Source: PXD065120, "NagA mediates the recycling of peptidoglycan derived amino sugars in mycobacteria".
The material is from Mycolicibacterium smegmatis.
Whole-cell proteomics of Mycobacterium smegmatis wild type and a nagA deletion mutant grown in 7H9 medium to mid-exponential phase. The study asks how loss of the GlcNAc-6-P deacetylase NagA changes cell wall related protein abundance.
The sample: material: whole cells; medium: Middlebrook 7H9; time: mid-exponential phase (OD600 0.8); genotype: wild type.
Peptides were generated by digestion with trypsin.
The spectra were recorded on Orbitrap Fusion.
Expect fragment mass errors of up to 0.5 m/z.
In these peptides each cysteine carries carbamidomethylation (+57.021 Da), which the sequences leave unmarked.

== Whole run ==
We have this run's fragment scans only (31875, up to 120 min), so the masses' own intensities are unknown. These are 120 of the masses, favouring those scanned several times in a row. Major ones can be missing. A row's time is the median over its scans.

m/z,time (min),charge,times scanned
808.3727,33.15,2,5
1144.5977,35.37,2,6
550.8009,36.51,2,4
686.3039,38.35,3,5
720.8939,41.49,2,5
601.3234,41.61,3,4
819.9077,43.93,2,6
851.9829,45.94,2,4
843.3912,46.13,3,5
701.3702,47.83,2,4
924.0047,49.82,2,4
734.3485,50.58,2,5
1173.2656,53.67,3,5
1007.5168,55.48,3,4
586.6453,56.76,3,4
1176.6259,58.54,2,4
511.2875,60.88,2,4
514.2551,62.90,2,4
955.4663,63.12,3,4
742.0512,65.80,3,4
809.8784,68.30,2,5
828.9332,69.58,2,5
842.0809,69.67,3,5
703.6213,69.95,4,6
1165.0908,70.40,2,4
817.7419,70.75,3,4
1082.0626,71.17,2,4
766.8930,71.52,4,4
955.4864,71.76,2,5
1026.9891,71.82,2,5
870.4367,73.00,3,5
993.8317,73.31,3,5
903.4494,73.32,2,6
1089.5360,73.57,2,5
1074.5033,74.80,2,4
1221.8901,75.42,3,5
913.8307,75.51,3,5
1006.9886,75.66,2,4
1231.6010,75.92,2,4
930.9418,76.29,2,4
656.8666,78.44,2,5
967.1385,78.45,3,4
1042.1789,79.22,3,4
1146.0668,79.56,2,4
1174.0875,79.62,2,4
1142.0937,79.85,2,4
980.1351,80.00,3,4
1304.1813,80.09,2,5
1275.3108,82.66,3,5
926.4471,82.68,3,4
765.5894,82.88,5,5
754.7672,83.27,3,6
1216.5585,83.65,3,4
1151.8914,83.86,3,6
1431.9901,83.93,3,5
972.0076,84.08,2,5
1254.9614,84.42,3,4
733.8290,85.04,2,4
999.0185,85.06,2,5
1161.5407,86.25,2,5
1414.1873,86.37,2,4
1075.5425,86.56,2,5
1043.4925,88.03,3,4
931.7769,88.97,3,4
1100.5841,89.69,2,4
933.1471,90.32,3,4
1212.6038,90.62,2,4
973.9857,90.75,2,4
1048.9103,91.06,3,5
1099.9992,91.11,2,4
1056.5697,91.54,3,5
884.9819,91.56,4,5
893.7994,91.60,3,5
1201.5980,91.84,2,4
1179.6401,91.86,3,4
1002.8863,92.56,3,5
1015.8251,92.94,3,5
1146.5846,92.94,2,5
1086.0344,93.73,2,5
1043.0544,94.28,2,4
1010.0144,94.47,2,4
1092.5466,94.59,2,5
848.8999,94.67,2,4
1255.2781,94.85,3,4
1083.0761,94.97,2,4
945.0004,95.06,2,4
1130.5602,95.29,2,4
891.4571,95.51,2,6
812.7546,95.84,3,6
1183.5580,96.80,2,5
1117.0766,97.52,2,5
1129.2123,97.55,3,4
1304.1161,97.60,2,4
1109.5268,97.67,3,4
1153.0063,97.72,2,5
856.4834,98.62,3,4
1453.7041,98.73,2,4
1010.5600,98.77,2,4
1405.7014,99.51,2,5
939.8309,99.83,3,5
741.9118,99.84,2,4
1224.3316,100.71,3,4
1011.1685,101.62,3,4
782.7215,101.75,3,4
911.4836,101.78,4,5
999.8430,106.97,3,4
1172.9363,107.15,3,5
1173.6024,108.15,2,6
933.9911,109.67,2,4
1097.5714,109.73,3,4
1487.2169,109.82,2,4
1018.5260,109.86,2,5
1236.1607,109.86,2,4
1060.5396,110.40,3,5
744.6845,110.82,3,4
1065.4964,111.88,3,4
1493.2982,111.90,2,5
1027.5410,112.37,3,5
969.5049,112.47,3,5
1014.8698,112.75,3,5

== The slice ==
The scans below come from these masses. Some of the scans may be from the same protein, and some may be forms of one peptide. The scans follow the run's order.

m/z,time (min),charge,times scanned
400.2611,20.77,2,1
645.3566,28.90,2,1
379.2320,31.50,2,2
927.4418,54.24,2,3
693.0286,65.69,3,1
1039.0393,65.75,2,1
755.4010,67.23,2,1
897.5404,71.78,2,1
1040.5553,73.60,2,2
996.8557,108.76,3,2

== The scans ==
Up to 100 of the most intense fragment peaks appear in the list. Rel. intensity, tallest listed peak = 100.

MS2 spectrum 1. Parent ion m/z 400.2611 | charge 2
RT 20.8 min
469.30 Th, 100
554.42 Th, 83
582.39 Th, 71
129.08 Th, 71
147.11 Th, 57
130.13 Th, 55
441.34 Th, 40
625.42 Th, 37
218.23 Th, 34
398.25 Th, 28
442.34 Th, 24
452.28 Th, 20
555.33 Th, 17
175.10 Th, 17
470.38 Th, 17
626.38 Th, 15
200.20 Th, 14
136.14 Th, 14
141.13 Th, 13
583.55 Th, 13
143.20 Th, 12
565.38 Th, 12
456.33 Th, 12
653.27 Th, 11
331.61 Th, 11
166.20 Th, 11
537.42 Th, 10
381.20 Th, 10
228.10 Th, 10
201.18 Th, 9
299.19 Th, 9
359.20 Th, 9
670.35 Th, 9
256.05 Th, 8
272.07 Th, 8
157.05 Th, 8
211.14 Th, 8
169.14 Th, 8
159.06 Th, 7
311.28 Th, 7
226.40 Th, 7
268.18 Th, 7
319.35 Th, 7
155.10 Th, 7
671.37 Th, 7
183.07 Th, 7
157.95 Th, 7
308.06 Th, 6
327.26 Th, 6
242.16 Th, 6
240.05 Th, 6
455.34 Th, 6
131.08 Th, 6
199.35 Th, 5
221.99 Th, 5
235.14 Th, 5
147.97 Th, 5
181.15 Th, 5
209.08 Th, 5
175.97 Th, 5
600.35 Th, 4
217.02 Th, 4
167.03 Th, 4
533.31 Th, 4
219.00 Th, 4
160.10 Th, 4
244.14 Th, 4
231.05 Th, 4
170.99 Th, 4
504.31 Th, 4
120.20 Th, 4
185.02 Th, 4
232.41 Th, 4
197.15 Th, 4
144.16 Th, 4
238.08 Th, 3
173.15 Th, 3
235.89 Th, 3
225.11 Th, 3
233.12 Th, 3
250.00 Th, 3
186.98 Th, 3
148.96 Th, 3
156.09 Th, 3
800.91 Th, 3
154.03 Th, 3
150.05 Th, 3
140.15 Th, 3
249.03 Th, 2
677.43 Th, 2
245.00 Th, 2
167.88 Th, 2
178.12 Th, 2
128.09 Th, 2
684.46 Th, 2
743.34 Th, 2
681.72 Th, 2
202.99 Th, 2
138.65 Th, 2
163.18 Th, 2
Fragment matches: 147.11 = y1 +K; 218.23 = y2 +A; 228.10 = b2 +RA; 327.26 = b3 +V; 398.25 = b4 +A; 469.30 = b5 +A; 582.39 = b6 +L; 653.27 = b7 +A; 456.33 = y5-NH3; 211.14 = b2-NH3; 381.20 = b4-NH3; 452.28 = b5-NH3; 565.38 = b6-NH3; 129.08 = a1; 299.19 = a3; 200.20 = a2 or y2-H2O; 470.38 = b5 13C; 583.55 = b6 13C
Peptide call: RAVAALAK
Certainty: secure, 99%
Competing matches: nothing close

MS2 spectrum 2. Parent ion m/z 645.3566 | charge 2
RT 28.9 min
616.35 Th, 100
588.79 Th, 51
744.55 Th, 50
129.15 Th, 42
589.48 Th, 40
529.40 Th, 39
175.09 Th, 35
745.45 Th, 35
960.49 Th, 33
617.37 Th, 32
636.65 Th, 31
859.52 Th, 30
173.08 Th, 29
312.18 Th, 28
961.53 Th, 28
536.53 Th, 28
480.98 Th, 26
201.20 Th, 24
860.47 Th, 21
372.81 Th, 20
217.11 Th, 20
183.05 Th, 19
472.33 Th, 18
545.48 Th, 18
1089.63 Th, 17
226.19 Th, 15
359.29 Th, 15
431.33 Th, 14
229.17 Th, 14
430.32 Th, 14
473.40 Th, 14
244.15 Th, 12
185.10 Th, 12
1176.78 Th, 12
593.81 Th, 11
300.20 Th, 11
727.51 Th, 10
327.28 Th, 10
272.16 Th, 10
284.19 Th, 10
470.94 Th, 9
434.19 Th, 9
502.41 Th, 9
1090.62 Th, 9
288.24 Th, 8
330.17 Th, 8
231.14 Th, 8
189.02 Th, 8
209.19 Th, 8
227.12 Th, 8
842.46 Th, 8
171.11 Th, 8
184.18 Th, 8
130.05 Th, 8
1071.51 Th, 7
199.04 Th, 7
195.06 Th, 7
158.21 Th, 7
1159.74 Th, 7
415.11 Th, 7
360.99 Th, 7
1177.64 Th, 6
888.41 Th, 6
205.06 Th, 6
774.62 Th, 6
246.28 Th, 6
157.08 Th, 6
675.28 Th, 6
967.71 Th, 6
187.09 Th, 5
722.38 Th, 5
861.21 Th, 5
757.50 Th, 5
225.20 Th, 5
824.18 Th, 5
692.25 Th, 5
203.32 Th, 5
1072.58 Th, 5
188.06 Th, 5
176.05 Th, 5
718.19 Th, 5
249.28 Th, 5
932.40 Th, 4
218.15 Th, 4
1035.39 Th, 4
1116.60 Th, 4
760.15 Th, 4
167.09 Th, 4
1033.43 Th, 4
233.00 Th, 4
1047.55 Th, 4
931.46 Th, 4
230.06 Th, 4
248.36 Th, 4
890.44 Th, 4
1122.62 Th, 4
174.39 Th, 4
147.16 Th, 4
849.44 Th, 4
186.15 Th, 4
Fragment matches: 175.09 = y1 +R; 246.28 = y2 +A; 359.29 = y3 +L; 472.33 = y4 +L; 529.40 = y5 +G; 616.35 = y6 +S; 744.55 = y7 +K; 859.52 = y8 +D; 430.32 = y8 2+; 960.49 = y9 +T; 480.98 = y9 2+; 1089.63 = y10 +E; 545.48 = y10 2+; 1176.78 = y11 +S; 588.79 = y11 2+; 201.20 = b2 +LS; 330.17 = b3 +E; 431.33 = b4 +T; 931.46 = b9; 157.08 = y1-H2O; 158.21 = y1-NH3; 229.17 = y2-NH3; 727.51 = y7-NH3; 842.46 = y8-NH3; 1071.51 = y10-H2O; 183.05 = b2-H2O; 312.18 = b3-H2O; 173.08 = a2; 636.65 = p-H2O 2+; 617.37 = y6 13C; 860.47 = y8 13C; 1090.62 = y10 13C; 1177.64 = y11 13C
Peptide call: LSETDKSGLLAR
Certainty: secure, 99%
Competing matches: nothing close

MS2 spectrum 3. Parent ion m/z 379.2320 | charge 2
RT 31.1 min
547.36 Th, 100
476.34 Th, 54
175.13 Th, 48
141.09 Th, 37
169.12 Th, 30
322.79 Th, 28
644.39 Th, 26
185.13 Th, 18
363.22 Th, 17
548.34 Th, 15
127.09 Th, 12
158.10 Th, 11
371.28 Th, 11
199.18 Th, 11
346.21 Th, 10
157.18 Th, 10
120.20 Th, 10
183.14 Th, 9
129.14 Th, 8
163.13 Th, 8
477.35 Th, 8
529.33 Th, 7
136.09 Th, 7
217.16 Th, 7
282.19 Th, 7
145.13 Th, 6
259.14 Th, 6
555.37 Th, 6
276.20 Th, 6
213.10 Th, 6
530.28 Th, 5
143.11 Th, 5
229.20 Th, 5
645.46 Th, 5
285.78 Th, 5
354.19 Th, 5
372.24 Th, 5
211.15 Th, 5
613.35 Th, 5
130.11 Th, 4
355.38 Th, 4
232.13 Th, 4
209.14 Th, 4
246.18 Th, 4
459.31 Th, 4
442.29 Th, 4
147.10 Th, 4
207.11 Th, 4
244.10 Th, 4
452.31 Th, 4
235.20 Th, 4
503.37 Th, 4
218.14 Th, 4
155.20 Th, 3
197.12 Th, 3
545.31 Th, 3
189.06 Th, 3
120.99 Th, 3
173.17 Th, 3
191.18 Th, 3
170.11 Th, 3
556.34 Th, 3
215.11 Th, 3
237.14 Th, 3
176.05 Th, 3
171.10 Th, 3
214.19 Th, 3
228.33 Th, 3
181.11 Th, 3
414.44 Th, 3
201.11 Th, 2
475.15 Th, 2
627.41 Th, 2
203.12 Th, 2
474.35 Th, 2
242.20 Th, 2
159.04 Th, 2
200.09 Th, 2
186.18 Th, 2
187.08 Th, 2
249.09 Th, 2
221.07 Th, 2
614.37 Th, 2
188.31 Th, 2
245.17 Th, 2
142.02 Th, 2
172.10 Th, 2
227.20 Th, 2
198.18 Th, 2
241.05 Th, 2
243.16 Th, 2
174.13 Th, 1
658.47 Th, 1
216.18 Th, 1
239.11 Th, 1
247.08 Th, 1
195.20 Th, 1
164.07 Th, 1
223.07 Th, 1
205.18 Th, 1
Fragment matches: 175.13 = y1 +R; 276.20 = y2 +T; 363.22 = y3 +S; 476.34 = y4 +L; 547.36 = y5 +A; 644.39 = y6 +P; 322.79 = y6 2+; 211.15 = b2 +LP; 282.19 = b3 +A; 157.18 = y1-H2O; 158.10 = y1-NH3; 259.14 = y2-NH3; 346.21 = y3-NH3; 459.31 = y4-NH3; 529.33 = y5-H2O; 627.41 = y6-NH3; 183.14 = a2; 477.35 = y4 13C; 548.34 = y5 13C; 645.46 = y6 13C
Peptide call: LPALSTR
Certainty: secure, 99%
Competing matches: nothing close

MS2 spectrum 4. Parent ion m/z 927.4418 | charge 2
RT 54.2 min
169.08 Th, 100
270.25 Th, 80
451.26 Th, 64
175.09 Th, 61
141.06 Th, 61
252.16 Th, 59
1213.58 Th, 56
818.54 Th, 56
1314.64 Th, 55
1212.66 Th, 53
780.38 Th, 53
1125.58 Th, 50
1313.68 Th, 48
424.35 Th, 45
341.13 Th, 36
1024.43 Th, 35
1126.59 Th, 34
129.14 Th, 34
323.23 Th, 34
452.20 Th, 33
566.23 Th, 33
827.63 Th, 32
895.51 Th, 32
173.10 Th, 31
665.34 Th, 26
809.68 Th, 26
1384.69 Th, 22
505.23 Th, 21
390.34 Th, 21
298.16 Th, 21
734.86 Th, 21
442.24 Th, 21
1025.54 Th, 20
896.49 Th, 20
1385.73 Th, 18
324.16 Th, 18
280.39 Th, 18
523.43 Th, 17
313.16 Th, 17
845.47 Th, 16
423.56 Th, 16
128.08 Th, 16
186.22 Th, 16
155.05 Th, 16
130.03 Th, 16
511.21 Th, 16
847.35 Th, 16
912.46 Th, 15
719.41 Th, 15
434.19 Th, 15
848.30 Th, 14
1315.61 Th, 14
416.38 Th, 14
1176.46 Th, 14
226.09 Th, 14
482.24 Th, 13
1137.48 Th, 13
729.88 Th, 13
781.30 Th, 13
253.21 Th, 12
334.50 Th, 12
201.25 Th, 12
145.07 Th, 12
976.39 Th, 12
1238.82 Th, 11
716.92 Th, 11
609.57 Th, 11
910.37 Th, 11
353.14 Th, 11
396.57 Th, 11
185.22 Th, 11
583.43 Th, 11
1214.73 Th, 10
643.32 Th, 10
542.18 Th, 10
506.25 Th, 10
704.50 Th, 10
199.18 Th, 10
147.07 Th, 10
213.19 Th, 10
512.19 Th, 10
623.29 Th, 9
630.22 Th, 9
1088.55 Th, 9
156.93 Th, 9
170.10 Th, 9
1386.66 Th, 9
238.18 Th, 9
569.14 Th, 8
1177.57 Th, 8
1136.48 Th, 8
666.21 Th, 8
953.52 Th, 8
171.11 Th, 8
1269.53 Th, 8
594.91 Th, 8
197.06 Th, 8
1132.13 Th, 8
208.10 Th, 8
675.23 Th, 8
Fragment matches: 175.09 = y1 +R; 451.26 = y3 +YL; 566.23 = y4 +D; 665.34 = y5 +V; 780.38 = y6 +D; 895.51 = y7 +D; 1024.43 = y8 +E; 1125.58 = y9 +T; 1212.66 = y10 +S; 1313.68 = y11 +T; 1384.69 = y12 +A; 827.63 = y15 2+ +PAT; 201.25 = b2 +VT; 298.16 = b3 +P; 434.19 = y3-NH3; 173.10 = a2; 442.24 = a5; 270.25 = a3 or y2-H2O; 666.21 = y5 13C; 781.30 = y6 13C; 896.49 = y7 13C; 1025.54 = y8 13C; 1126.59 = y9 13C; 1385.73 = y12 13C
Peptide call: VTPATATSTEDDVDYLR
Certainty: secure, 99%
Competing matches: nothing close

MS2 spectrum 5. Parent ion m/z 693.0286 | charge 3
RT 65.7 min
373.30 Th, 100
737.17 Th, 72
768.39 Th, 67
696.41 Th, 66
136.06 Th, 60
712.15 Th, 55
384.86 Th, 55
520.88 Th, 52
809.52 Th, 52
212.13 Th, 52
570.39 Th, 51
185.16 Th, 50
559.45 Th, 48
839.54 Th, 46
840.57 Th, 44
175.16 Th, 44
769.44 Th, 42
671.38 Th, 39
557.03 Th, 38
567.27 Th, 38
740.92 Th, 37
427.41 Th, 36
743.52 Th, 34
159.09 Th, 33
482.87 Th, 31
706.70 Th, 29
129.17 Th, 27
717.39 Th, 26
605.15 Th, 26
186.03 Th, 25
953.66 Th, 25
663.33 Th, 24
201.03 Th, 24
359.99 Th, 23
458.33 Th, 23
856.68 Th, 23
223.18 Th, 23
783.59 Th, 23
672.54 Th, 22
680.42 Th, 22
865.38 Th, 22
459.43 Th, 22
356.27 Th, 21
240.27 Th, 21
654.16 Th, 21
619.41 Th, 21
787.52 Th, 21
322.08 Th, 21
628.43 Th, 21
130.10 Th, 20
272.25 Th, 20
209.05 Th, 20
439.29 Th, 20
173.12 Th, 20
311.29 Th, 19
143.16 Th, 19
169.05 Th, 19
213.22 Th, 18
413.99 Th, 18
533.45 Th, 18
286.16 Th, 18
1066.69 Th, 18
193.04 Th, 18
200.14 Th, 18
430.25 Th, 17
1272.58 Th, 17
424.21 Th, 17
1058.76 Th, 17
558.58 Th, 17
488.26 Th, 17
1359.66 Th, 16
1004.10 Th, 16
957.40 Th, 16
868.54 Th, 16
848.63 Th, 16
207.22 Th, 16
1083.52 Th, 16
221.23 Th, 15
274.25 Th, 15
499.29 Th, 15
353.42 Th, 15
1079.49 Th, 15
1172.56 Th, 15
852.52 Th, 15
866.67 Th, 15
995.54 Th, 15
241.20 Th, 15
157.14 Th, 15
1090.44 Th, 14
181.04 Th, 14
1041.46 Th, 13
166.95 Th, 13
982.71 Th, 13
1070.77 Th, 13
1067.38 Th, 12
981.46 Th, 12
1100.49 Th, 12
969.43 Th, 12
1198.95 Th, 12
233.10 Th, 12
Fragment matches: 175.16 = y1 +R; 373.30 = y3 +PT; 559.45 = y5 +SV; 696.41 = y6 +H; 809.52 = y7 +L; 1272.58 = y11; 1359.66 = y12 +S; 680.42 = y12 2+; 737.17 = y13 2+ +L; 982.71 = y18 2+; 185.16 = b2 +IA; 356.27 = y3-NH3; 488.26 = b5-H2O; 787.52 = b8-H2O; 157.14 = a2 or y1-H2O; 136.06 = imm. Y
Peptide call: IAYGTVLSGDQYLHSVPTR
Certainty: secure, 99%
Competing matches: nothing close

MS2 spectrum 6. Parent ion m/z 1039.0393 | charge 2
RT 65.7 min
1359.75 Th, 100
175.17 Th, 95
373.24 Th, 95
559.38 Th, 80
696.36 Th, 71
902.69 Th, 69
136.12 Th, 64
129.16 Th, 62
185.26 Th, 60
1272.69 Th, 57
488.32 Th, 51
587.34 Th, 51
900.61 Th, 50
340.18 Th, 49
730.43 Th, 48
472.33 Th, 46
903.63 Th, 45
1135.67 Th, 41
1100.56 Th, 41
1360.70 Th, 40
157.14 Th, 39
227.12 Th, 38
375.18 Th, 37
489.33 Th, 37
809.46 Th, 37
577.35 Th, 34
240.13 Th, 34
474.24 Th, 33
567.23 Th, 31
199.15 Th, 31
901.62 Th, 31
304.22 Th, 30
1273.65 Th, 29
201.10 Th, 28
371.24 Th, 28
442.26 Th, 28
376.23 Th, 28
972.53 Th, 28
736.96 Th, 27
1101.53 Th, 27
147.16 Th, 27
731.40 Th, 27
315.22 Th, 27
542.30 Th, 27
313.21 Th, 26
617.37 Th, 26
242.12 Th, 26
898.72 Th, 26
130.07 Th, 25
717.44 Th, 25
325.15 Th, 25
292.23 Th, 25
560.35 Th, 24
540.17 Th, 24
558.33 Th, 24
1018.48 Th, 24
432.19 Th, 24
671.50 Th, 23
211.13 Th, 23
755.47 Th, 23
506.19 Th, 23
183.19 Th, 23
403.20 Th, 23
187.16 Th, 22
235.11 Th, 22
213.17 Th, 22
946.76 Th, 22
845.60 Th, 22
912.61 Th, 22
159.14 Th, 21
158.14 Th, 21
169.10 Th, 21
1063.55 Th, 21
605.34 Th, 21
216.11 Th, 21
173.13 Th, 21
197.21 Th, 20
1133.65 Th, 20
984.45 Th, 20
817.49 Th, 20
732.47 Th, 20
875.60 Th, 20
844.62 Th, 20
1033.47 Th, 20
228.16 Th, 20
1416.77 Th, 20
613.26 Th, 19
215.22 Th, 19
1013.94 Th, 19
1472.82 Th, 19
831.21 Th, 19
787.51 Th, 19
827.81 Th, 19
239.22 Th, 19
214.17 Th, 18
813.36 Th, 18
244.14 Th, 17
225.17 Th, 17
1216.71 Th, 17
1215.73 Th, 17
The same neutral mass as scan 5, at another charge and at about the same time. The peaks in common include scan 5's y1, y3, y5, y6, y7, y11, y12 and y13 2+.
Fragment matches: 175.17 = y1 +R; 373.24 = y3 +PT; 472.33 = y4 +V; 559.38 = y5 +S; 696.36 = y6 +H; 809.46 = y7 +L; 972.53 = y8 +Y; 1100.56 = y9 +Q; 1215.73 = y10 +D; 1272.69 = y11 +G; 1359.75 = y12 +S; 1472.82 = y13 +L; 736.96 = y13 2+; 185.26 = b2 +IA; 506.19 = b5 +YGT; 605.34 = b6 +V; 542.30 = y5-NH3; 488.32 = b5-H2O; 587.34 = b6-H2O; 787.51 = b8-H2O; 157.14 = a2; 577.35 = a6; 136.12 = imm. Y; 560.35 = y5 13C; 1101.53 = y9 13C; 1273.65 = y11 13C; 1360.70 = y12 13C
Peptide call: IAYGTVLSGDQYLHSVPTR
Certainty: secure, 99%
Competing matches: nothing close

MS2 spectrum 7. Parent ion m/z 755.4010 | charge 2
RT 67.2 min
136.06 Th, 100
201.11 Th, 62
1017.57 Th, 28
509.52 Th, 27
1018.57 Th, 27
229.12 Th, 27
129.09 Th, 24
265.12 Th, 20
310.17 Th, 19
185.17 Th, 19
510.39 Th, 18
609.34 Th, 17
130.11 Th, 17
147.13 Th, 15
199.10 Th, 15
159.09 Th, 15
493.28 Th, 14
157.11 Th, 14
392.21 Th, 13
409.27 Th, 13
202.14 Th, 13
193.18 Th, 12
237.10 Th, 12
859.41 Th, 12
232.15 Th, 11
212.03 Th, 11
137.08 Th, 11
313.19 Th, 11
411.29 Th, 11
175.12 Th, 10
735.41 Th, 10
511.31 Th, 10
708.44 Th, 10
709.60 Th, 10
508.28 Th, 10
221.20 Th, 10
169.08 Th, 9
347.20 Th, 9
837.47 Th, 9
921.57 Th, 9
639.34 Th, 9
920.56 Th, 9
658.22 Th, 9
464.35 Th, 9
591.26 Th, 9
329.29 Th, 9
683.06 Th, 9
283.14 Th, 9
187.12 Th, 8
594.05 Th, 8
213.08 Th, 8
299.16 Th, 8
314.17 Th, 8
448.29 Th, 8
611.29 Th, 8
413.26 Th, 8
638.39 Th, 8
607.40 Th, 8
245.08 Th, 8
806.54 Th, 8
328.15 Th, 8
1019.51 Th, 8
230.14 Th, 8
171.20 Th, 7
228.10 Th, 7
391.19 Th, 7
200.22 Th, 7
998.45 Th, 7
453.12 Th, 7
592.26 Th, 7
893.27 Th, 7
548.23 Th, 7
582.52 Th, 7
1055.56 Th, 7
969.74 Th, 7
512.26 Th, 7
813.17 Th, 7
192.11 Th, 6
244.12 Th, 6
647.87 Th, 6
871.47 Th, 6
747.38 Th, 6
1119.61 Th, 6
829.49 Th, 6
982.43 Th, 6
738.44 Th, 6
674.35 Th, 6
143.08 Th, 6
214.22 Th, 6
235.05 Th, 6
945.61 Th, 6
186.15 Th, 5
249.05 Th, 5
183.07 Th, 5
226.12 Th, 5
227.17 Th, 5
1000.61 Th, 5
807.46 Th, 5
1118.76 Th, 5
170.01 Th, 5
Fragment matches: 147.13 = y1 +K; 310.17 = y2 +Y; 409.27 = y3 +V; 508.28 = y4 +V; 607.40 = y5 +V; 735.41 = y6 +Q; 806.54 = y7 +A; 920.56 = y8 +N; 1017.57 = y9 +P; 509.52 = y9 2+; 1118.76 = y10 +T; 229.12 = b2 +DL; 392.21 = b3 +Y; 493.28 = b4 +T; 129.09 = y1-H2O; 391.19 = y3-H2O; 1000.61 = y9-NH3; 201.11 = a2; 136.06 = imm. Y; 807.46 = y7 13C
Peptide call: DLYTPNAQVVVYK
Certainty: secure, 99%
Competing matches: nothing close

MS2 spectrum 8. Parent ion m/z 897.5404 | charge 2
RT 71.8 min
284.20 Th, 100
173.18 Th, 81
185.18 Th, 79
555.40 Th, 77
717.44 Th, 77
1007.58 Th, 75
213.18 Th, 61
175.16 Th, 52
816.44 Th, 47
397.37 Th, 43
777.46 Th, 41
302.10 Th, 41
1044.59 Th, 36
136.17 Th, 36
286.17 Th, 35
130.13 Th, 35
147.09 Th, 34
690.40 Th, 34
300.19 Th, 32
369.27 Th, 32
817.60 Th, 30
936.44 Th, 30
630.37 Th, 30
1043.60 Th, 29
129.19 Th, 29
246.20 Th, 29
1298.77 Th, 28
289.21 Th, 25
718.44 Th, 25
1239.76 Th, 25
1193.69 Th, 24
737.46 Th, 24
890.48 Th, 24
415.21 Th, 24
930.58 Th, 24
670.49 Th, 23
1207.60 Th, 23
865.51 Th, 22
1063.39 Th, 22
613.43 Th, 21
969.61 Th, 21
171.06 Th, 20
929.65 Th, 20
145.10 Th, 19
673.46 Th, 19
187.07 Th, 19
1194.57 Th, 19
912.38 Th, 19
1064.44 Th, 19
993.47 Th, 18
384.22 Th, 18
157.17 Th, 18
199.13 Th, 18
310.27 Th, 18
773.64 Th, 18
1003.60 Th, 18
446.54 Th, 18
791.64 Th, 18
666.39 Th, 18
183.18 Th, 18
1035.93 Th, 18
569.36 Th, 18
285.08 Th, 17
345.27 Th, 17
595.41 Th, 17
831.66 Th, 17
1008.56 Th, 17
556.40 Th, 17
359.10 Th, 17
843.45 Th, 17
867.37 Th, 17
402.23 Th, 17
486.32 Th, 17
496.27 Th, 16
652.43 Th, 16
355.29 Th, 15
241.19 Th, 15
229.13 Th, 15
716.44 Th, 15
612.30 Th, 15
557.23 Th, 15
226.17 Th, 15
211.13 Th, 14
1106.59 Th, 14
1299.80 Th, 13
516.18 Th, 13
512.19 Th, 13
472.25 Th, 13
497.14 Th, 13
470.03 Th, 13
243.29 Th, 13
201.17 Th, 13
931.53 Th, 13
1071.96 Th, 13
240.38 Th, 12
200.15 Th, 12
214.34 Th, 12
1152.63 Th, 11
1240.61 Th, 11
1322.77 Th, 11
Fragment matches: 147.09 = y1 +K; 246.20 = y2 +V; 345.27 = y3 +V; 555.40 = y5 +PI; 670.49 = y6 +D; 969.61 = y9 +GNK; 1298.77 = y12 +DTL; 791.64 = y15 2+ +ALV; 213.18 = b2 +LV; 284.20 = b3 +A; 397.37 = b4 +L; 496.27 = b5 +V; 1239.76 = b12; 130.13 = y1-NH3; 229.13 = y2-NH3; 652.43 = y6-H2O; 1106.59 = b11-H2O; 185.18 = a2; 369.27 = a4; 556.40 = y5 13C; 1240.61 = b12 13C; 1299.80 = y12 13C
Peptide call: LVALVDTLGNKDPIVVK
Certainty: secure, 99%
Competing matches: nothing close

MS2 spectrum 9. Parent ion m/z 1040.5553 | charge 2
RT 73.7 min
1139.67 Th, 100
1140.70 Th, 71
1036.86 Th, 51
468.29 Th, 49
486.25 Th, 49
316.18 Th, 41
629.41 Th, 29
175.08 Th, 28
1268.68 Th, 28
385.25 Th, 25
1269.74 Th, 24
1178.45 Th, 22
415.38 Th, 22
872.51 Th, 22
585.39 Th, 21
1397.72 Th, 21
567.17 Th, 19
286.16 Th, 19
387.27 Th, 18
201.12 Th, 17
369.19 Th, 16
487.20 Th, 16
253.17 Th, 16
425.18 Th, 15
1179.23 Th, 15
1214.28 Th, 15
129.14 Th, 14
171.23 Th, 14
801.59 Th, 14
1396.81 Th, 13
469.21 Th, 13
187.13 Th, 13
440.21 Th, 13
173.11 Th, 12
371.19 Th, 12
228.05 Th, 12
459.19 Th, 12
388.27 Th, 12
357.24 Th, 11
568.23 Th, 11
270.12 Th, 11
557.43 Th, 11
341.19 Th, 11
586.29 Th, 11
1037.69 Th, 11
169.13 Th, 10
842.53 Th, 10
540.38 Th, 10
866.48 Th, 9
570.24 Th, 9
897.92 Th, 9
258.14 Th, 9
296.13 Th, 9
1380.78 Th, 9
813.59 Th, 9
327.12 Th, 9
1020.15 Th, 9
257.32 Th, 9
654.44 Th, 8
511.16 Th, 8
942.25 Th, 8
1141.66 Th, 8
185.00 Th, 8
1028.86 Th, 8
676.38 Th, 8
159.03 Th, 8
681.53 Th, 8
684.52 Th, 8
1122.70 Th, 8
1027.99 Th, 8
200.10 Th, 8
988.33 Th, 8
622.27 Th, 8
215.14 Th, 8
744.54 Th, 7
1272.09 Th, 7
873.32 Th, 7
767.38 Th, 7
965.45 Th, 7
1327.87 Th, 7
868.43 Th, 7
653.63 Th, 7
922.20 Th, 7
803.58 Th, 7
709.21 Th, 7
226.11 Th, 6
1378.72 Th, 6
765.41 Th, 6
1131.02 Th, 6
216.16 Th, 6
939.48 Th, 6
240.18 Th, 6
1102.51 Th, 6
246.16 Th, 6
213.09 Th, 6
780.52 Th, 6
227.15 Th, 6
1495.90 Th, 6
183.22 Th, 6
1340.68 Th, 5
Fragment matches: 175.08 = y1 +R; 388.27 = y3 +NV; 459.19 = y4 +A; 629.41 = y6 +VA; 744.54 = y7 +D; 801.59 = y8 +G; 872.51 = y9 +A; 1139.67 = y12 +PAV; 570.24 = y12 2+; 1268.68 = y13 +E; 1396.81 = y14 +Q; 1495.90 = y15 +V; 201.12 = b2 +TV; 316.18 = b3 +D; 415.38 = b4 +V; 486.25 = b5 +A; 585.39 = b6 +V; 684.52 = b7 +V; 371.19 = y3-NH3; 1122.70 = y12-NH3; 1378.72 = y14-H2O; 183.22 = b2-H2O; 468.29 = b5-H2O; 173.11 = a2; 387.27 = a4; 557.43 = a6; 469.21 = b5-H2O 13C; 487.20 = b5 13C; 586.29 = b6 13C; 873.32 = y9 13C; 1140.70 = y12 13C; 1269.74 = y13 13C
Peptide call: TVDVAVVQEPAVAGDVAANVR
Certainty: secure, 99%
Competing matches: nothing close

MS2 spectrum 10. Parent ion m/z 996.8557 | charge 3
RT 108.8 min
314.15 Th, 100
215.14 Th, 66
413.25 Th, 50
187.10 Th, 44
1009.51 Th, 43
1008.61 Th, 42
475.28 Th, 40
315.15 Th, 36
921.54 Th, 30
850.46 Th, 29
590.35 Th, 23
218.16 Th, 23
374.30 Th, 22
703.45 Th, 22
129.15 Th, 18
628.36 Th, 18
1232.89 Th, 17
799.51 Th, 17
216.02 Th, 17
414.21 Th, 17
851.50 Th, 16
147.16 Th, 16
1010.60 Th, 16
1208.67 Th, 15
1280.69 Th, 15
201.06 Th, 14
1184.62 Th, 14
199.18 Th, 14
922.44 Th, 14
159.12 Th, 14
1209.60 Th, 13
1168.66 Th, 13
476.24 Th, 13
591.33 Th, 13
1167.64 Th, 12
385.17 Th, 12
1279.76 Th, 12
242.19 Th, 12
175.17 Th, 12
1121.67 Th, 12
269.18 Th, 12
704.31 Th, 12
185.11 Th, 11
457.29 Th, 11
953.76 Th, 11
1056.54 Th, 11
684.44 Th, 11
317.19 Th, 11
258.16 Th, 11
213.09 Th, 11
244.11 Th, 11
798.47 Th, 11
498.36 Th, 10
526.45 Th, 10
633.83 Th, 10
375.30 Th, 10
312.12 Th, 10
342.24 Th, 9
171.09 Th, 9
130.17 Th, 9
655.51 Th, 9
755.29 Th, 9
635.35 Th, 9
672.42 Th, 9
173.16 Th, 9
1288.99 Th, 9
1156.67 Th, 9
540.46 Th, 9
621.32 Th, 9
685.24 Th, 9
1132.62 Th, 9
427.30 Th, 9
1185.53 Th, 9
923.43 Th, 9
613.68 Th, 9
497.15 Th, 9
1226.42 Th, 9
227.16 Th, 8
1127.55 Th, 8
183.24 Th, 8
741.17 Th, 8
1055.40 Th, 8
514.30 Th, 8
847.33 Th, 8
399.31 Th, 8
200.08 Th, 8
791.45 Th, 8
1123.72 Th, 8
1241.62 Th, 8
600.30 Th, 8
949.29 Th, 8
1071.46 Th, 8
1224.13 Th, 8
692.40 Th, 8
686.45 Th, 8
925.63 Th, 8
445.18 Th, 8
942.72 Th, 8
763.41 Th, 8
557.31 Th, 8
Fragment matches: 147.16 = y1 +K; 218.16 = y2 +A; 317.19 = y3 +V; 374.30 = y4 +G; 475.28 = y5 +T; 590.35 = y6 +D; 703.45 = y7 +L; 850.46 = y8 +F; 921.54 = y9 +A; 1008.61 = y10 +S; 1121.67 = y11 +I; 1208.67 = y12 +S; 1279.76 = y13 +A; 1167.64 = y23 2+; 1288.99 = y25 2+ +LE; 215.14 = b2 +DV; 314.15 = b3 +V; 413.25 = b4 +V; 526.45 = b5 +L; 129.15 = y1-H2O; 457.29 = y5-H2O; 187.10 = a2; 498.36 = a5; 1056.54 = a10; 414.21 = b4 13C; 476.24 = y5 13C; 704.31 = y7 13C; 851.50 = y8 13C; 922.44 = y9 13C; 1209.60 = y12 13C
Peptide call: DVVVLEADQDRIDAGLASISAFLDTGVAK
Certainty: secure, 99%
Competing matches: nothing close

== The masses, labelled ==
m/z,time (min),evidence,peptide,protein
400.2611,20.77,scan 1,RAVAALAK,NAD(+) synthase (I7GG30)
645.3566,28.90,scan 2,LSETDKSGLLAR,3-hydroxybutyryl-CoA dehydrogenase (A0QZQ9)
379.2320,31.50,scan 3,LPALSTR,mtnN
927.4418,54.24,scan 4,VTPATATSTEDDVDYLR,NAD(+) synthase (I7GG30)
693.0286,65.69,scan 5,IAYGTVLSGDQYLHSVPTR,mtnN
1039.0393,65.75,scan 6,IAYGTVLSGDQYLHSVPTR,mtnN
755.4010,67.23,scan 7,DLYTPNAQVVVYK,mtc28
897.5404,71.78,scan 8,LVALVDTLGNKDPIVVK,3-hydroxybutyryl-CoA dehydrogenase (A0QZQ9)
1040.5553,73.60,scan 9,TVDVAVVQEPAVAGDVAANVR,NAD(+) synthase (I7GG30)
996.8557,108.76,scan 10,DVVVLEADQDRIDAGLASISAFLDTGVAK,3-hydroxybutyryl-CoA dehydrogenase (A0QZQ9)

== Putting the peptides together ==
- Scans 1, 4 and 9: 3 peptides of NAD(+) synthase (MSMEI_6550, I7GG30). These scans cover residues 6-34 and 238-254 of its 264 residues.
- Scans 2, 8 and 10: 3 peptides of 3-hydroxybutyryl-CoA dehydrogenase (MSMEG_4115, A0QZQ9). These scans cover residues 33-61, 64-75 and 172-188 of its 293 residues.
- Scans 3, 5 and 6: 2 peptides of adenosylhomocysteine nucleosidase (mtnN, I7FH72). These scans cover residues 146-152 and 162-180 of its 250 residues.